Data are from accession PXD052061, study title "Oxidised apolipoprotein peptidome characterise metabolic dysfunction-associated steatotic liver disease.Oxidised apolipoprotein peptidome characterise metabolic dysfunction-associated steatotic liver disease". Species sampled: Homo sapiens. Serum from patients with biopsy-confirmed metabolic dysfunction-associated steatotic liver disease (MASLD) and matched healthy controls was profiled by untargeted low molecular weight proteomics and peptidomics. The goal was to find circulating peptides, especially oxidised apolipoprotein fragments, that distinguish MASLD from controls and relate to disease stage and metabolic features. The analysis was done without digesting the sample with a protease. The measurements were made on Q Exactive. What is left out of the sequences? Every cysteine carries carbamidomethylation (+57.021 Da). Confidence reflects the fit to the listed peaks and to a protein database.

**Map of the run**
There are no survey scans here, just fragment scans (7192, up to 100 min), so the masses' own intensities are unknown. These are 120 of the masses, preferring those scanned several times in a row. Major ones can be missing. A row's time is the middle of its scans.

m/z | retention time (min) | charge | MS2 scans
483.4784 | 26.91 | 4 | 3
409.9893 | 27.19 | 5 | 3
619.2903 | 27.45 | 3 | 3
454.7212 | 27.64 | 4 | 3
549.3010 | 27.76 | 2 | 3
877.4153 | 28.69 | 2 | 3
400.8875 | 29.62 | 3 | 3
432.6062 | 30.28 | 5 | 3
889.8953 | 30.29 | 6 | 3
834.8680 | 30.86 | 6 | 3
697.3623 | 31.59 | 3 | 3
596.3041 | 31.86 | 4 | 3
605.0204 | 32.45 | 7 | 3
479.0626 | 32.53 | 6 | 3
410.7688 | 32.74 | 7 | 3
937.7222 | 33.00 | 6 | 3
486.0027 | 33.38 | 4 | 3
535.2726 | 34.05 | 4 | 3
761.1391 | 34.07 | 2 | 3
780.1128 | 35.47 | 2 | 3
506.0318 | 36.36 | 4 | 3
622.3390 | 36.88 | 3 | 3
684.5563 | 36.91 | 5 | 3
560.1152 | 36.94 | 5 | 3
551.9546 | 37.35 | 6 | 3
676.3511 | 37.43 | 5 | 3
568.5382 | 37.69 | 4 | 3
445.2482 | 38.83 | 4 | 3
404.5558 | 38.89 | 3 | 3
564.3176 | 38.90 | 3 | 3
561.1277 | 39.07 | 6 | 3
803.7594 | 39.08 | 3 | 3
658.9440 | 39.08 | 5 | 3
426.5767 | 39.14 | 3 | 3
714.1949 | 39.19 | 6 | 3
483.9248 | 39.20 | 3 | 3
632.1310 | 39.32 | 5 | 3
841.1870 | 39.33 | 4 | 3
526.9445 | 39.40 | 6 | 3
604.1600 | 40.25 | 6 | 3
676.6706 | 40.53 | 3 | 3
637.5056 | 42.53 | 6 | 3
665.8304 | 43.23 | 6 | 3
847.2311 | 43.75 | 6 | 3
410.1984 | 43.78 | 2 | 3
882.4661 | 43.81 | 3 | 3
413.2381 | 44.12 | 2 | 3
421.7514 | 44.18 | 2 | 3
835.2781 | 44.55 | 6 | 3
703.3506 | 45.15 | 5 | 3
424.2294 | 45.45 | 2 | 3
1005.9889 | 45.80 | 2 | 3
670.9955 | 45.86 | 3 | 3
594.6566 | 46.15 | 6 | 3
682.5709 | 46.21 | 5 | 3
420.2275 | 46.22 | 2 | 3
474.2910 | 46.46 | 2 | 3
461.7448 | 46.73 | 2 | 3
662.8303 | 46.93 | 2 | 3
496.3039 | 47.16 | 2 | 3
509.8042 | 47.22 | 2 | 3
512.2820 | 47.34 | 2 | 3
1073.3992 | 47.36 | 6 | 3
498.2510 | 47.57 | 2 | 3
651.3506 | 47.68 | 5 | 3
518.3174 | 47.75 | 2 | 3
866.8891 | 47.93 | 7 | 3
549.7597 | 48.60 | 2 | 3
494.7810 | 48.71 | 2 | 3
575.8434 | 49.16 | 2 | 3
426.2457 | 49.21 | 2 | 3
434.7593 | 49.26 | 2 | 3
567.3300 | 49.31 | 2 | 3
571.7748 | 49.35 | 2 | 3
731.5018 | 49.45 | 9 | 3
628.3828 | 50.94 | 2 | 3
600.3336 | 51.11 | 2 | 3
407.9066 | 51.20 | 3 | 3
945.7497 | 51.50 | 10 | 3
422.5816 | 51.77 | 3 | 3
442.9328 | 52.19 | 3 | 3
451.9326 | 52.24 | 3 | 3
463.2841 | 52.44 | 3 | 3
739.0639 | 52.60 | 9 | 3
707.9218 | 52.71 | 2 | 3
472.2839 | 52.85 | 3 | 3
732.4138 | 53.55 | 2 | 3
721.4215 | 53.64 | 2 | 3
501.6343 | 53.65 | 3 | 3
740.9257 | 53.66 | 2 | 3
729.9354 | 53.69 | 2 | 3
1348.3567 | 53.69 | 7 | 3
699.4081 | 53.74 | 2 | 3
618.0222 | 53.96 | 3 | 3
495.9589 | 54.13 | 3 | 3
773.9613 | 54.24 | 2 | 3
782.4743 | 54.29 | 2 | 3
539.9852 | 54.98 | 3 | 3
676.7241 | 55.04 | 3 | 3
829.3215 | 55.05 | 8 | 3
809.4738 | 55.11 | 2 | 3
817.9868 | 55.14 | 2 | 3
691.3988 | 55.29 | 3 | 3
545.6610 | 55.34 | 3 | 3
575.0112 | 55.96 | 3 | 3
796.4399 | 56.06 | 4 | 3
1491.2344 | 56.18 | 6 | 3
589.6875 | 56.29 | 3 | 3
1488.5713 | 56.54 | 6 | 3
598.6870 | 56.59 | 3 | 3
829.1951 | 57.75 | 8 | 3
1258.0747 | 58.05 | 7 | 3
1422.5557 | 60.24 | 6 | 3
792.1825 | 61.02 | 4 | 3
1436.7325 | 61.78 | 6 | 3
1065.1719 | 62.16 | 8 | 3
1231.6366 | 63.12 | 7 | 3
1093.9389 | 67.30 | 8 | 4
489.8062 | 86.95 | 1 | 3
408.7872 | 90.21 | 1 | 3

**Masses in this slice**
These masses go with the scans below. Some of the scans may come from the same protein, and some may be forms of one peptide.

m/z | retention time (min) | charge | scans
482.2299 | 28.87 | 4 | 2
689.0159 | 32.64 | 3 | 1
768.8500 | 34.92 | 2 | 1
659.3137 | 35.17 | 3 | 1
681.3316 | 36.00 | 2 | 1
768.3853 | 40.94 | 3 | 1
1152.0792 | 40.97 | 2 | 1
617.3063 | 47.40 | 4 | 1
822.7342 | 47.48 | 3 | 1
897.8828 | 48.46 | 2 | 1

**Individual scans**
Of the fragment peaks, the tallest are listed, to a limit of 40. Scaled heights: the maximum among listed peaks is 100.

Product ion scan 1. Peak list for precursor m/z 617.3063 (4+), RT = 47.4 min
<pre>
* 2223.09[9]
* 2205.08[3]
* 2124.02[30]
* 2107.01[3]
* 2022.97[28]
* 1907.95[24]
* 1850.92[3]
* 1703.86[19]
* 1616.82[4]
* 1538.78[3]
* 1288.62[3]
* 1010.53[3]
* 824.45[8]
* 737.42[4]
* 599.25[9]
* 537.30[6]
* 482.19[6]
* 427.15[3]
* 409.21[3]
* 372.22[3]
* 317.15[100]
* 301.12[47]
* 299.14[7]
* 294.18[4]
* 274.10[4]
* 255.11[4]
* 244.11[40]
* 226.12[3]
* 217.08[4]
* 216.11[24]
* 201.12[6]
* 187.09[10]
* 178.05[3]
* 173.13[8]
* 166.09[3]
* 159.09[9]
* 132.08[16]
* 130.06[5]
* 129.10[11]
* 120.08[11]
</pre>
Annotation:
* 120.08 = immonium F
* 159.09 = immonium W
* 166.09 = y1
* 173.13 = int VT-CO
* 201.12 = int VT
* 216.11 = a2
* 217.08 = int TD
* 244.11 = b2
* 274.10 = int TDG
* 294.18 = y2
* 372.22 = int KDK
* 409.21 = y3
* 537.30 = y4
* 737.42 = y6
* 824.45 = y7
* 1010.53 = y8
* 1288.62 = y10
* 1616.82 = y13
* 1703.86 = y14
* 1850.92 = y15
* 1907.95 = y16
* 2022.97 = y17
* 2107.01 = y18-NH3
* 2124.02 = y18
* 2205.08 = y19-H2O
* 2223.09 = y19
Sequence: GWVTDGFSSLKDYWSTVKDKF [0.99]
Protein: Apolipoprotein C-III (APOC3, P02656)

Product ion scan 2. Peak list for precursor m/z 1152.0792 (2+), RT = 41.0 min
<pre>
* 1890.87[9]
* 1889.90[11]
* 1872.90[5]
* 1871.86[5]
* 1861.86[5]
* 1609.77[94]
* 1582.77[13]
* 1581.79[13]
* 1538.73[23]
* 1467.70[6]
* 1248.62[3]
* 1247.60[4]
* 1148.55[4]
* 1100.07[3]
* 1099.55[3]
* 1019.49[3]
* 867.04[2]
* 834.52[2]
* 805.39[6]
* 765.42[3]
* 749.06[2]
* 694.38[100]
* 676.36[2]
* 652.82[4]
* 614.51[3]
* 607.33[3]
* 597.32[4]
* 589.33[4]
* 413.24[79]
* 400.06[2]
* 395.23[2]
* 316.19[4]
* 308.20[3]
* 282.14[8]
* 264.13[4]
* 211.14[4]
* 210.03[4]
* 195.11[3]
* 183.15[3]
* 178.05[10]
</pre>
Annotation:
* 183.15 = int PL-CO
* 195.11 = int PP
* 211.14 = int PL
* 264.13 = int PPS-H2O
* 282.14 = int PPS
* 308.20 = int PPL
* 316.19 = y3
* 395.23 = y4-H2O
* 413.24 = y4
* 589.33 = int PPSPPL
* 597.32 = y6
* 607.33 = b5
* 652.82 = b11^2
* 676.36 = y7-H2O
* 694.38 = y7
* 765.42 = y8
* 805.39 = b14^2
* 1019.49 = b8
* 1099.55 = b20^2
* 1148.55 = b9
* 1247.60 = b10
* 1467.70 = b12
* 1538.73 = b13
* 1609.77 = b14
* 1872.90 = b17-H2O
Sequence: (pyro)-QLRPEHFQEVGYAAPPSPPLS [0.99]
Protein: Extracellular matrix protein 1 (ECM1, Q16610)

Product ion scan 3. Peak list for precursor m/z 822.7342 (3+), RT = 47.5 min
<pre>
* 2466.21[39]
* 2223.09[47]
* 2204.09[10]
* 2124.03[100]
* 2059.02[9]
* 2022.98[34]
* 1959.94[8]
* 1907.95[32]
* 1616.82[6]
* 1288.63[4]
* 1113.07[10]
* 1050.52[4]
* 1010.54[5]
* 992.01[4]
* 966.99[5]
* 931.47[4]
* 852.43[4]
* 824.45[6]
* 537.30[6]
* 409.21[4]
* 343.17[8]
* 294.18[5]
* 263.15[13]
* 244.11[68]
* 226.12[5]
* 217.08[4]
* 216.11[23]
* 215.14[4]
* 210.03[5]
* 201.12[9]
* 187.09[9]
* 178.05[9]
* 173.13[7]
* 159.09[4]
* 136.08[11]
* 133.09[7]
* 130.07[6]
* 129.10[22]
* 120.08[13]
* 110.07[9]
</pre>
Same neutral mass as scan 1, at another charge and at about the same time. Recurring here: that scan's y4, y7, y8, y13, y16, y17, y18 and y19.
Annotation:
* 120.08 = immonium F
* 136.08 = immonium Y
* 159.09 = immonium W
* 173.13 = int VT-CO
* 201.12 = int VT
* 216.11 = a2
* 217.08 = int TD
* 244.11 = b2
* 294.18 = y2
* 343.17 = b3
* 409.21 = y3
* 537.30 = y4
* 824.45 = y7
* 852.43 = y14^2
* 1010.54 = y8
* 1616.82 = y13
* 1907.95 = y16
* 2022.98 = y17
* 2124.03 = y18
* 2223.09 = y19
* 2466.21 = precursor
Sequence: GWVTDGFSSLKDYWSTVKDKF [0.99]
Protein: Apolipoprotein C-III (APOC3, P02656)

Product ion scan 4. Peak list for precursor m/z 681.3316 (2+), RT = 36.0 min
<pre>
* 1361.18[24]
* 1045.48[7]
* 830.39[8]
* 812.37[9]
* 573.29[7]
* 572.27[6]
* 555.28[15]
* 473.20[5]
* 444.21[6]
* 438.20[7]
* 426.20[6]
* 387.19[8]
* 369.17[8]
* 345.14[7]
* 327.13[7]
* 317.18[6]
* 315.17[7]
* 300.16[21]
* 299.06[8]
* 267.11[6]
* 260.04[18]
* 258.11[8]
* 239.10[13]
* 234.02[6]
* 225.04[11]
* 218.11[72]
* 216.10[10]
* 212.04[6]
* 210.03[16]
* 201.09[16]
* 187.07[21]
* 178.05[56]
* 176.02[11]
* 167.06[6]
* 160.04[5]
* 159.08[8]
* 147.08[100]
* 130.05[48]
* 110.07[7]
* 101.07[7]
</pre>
Annotation:
* 101.07 = immonium Q
* 130.05 = y1-NH3
* 147.08 = y1
* 159.08 = a2
* 187.07 = b2
* 201.09 = y2-NH3
* 216.10 = int SQ
* 218.11 = y2
* 258.11 = int QE
* 300.16 = b3
* 315.17 = int SVQ
* 317.18 = y3
* 327.13 = int QES-H2O
* 345.14 = int QES
* 369.17 = b4-H2O
* 387.19 = b4
* 444.21 = int SVQE
* 473.20 = int QESQ
* 555.28 = b6-H2O
* 573.29 = b6
* 812.37 = b8-H2O
* 830.39 = b8
* 1045.48 = b10
Sequence: DALSSVQESQVAQ [0.99]
Protein: Apolipoprotein C-III (APOC3, P02656)

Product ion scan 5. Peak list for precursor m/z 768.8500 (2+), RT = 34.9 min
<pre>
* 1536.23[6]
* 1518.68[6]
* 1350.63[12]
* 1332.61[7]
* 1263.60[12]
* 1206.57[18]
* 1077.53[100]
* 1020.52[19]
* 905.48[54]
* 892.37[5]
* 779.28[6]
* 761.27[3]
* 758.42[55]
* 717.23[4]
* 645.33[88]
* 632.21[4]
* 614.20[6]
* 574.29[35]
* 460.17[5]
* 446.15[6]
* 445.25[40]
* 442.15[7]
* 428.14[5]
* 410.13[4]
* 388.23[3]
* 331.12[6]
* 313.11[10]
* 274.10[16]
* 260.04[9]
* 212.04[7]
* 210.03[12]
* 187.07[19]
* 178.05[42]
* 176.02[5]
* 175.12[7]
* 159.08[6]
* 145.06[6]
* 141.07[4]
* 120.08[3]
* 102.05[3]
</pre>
Annotation:
* 102.05 = immonium E
* 120.08 = immonium F
* 145.06 = int SG
* 159.08 = a2
* 175.12 = y1
* 187.07 = b2
* 274.10 = b3
* 313.11 = b4-H2O
* 331.12 = b4
* 388.23 = y4
* 442.15 = b5-H2O
* 445.25 = y5
* 460.17 = b5
* 574.29 = y6
* 614.20 = b7-H2O
* 632.21 = b7
* 645.33 = y7
* 758.42 = y8
* 761.27 = b8-H2O
* 779.28 = b8
* 892.37 = b9
* 905.48 = y9
* 1020.52 = y10
* 1077.53 = y11
* 1206.57 = y12
* 1263.60 = y13
* 1332.61 = y14-H2O
* 1350.63 = y14
Sequence: ADSGEGDFLAEGGGVR [0.99]
Protein: Fibrinogen alpha chain (FGA, P02671)

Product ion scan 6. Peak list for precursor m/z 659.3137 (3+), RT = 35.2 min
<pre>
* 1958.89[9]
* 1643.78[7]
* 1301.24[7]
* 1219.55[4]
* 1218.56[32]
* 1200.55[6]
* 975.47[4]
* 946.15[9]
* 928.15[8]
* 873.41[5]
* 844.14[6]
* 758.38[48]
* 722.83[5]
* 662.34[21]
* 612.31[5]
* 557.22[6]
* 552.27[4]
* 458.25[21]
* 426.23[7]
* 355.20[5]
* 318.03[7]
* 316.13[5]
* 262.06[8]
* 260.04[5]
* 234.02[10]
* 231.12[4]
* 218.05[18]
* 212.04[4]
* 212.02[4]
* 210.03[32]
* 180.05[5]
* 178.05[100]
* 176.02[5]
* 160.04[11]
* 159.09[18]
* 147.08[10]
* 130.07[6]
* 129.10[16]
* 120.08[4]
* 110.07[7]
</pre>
Annotation:
* 110.07 = immonium H
* 147.08 = y2
* 159.09 = immonium W
* 355.20 = int PEK
* 426.23 = int PEKA
* 458.25 = b4-H2O
* 552.27 = b9^2
* 557.22 = int PSEQD
* 612.31 = int PEKAW
* 662.34 = b5
* 722.83 = b12^2
* 758.38 = y7
* 873.41 = y8
* 975.47 = b8
* 1200.55 = b10-H2O
* 1218.56 = b10
* 1643.78 = b14
Sequence: (pyro)-QVKHWPSEQDPEKAWGA [0.90]
Protein: Proline-rich acidic protein 1 (PRAP1, Q96NZ9)

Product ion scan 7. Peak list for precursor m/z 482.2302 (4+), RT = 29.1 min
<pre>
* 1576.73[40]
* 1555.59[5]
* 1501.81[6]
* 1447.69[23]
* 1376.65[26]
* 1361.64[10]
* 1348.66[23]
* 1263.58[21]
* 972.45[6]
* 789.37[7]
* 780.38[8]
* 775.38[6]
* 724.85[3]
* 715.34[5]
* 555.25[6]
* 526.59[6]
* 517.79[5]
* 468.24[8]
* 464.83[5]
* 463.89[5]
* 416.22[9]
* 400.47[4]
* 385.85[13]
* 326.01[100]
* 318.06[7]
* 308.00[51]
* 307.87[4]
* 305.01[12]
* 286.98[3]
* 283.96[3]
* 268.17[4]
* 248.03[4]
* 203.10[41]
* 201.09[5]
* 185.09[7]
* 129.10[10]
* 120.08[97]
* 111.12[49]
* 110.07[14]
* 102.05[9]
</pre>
Annotation:
* 102.05 = immonium E
* 110.07 = immonium H
* 120.08 = immonium F
* 185.09 = y2-H2O
* 201.09 = int AE
* 203.10 = y2
* 268.17 = int PGI
* 468.24 = int PGIAE
* 555.25 = b10^2
* 715.34 = b14-H2O^2
* 972.45 = b9
* 1263.58 = b12
* 1348.66 = a13
* 1376.65 = b13
* 1447.69 = b14
* 1576.73 = b15
Sequence: TNTKESSSHHPGIAEFPS [0.90]
Protein: Fibrinogen alpha chain (FGA, P02671)

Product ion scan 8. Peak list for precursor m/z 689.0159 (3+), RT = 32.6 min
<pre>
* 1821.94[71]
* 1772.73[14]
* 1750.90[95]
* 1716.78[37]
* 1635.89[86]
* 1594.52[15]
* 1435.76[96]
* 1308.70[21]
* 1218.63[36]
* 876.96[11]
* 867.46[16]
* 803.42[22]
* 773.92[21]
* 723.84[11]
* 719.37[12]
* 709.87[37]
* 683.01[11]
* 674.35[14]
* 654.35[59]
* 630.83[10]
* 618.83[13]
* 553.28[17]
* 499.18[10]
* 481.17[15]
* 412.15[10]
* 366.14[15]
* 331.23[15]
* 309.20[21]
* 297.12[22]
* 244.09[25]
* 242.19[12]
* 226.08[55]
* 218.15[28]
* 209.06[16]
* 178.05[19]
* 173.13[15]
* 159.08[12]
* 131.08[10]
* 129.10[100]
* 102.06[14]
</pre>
Annotation:
* 102.06 = a1
* 131.08 = int AS-CO
* 159.08 = int AS
* 218.15 = y2
* 226.08 = b2-H2O
* 242.19 = int LK
* 244.09 = b2
* 297.12 = b3-H2O
* 331.23 = y3
* 412.15 = b4-H2O
* 499.18 = b5-H2O
* 618.83 = y11^2
* 654.35 = y12^2
* 683.01 = precursor-H2O^3
* 709.87 = y13-NH3^2
* 867.46 = y16-NH3^2
* 1435.76 = y13
* 1635.89 = y15
* 1716.78 = b16-H2O
* 1750.90 = y16
* 1821.94 = y17
Sequence: ENADSLQASLRPHADELKA [0.90]
Protein: Apolipoprotein A-IV (APOA4, P06727)

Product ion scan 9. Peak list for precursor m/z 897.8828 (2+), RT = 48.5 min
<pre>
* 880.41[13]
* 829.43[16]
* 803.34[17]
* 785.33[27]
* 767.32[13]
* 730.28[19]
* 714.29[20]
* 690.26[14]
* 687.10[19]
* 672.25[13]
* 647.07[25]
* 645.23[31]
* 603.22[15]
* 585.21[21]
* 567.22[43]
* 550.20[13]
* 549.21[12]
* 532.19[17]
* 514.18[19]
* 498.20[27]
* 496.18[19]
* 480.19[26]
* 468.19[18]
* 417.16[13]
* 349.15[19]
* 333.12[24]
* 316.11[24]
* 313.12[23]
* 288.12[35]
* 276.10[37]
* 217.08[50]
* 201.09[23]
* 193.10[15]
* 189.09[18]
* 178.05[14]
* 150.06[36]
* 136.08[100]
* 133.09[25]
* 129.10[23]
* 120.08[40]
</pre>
Annotation:
* 120.08 = immonium F
* 136.08 = immonium Y
* 150.06 = y1
* 189.09 = a2
* 201.09 = int EA
* 217.08 = b2
* 276.10 = int M(ox)Q
* 288.12 = b3
* 313.12 = y2
* 316.11 = int AED
* 333.12 = int M(ox)QG
* 349.15 = int QGY
* 417.16 = b4
* 480.19 = y4-H2O
* 496.18 = int M(ox)QGY
* 498.20 = y4
* 514.18 = b5-H2O
* 532.19 = b5
* 585.21 = b6-H2O
* 603.22 = b6
* 645.23 = y5
* 672.25 = b7-H2O
* 690.26 = b7
* 785.33 = b8-H2O
* 803.34 = b8
Sequence: SEAEDASLLSFM(ox)QGYM [0.99]
Protein: Apolipoprotein C-III (APOC3, P02656)

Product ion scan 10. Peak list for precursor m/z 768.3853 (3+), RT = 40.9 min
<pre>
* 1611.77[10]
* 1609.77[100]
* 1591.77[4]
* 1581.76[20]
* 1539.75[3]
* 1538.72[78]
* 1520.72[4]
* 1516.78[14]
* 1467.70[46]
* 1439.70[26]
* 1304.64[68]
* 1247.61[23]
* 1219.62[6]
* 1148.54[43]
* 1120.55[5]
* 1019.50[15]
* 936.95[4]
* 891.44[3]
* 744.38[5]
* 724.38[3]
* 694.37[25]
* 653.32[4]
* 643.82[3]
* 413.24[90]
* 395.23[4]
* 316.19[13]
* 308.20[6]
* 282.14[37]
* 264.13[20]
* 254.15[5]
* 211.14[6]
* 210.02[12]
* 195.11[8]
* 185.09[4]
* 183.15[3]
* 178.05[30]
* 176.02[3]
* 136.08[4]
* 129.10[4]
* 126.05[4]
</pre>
Same neutral mass as scan 2, at another charge and at about the same time. Recurring here: scan 2's b9, b10, b12, b13, b14, y3, y4 and y7.
Annotation:
* 136.08 = immonium Y
* 183.15 = int PL-CO
* 185.09 = int PS
* 195.11 = int PP
* 211.14 = int PL
* 264.13 = int PPS-H2O
* 282.14 = int PPS
* 308.20 = int PPL
* 316.19 = y3
* 395.23 = y4-H2O
* 413.24 = y4
* 643.82 = b11-H2O^2
* 694.37 = y7
* 744.38 = b6
* 891.44 = b7
* 936.95 = b17-H2O^2
* 1019.50 = b8
* 1120.55 = a9
* 1148.54 = b9
* 1219.62 = a10
* 1247.61 = b10
* 1304.64 = b11
* 1439.70 = a12
* 1467.70 = b12
* 1520.72 = b13-H2O
* 1538.72 = b13
* 1581.76 = a14
* 1591.77 = b14-H2O
* 1609.77 = b14
Sequence: (pyro)-QLRPEHFQEVGYAAPPSPPLS [0.99]
Protein: Extracellular matrix protein 1 (ECM1, Q16610)

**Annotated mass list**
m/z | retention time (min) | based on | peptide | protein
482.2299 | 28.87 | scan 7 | TNTKESSSHHPGIAEFPS | FGA
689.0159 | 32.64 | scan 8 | ENADSLQASLRPHADELKA | APOA4
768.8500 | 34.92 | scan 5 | ADSGEGDFLAEGGGVR | FGA
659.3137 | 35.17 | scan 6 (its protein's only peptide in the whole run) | (pyro)-QVKHWPSEQDPEKAWGA | PRAP1 (rests on one peptide)
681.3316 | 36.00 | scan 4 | DALSSVQESQVAQ | APOC3
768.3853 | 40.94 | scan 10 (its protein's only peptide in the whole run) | (pyro)-QLRPEHFQEVGYAAPPSPPLS | ECM1 (rests on one peptide)
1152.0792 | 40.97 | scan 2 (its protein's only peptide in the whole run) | (pyro)-QLRPEHFQEVGYAAPPSPPLS | ECM1 (rests on one peptide)
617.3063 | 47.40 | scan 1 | GWVTDGFSSLKDYWSTVKDKF | APOC3
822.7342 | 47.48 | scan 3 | GWVTDGFSSLKDYWSTVKDKF | APOC3
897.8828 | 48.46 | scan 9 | SEAEDASLLSFM(ox)QGYM | APOC3

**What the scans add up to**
- Scans 1, 3, 4 and 9: 3 peptides of Apolipoprotein C-III (APOC3, P02656). These scans cover residues 21-36, 45-57 and 61-81 of its 99 residues.
- Scans 5 and 7: 2 peptides of Fibrinogen alpha chain (FGA, P02671). These scans cover residues 20-35 and 555-572 of its 866 residues.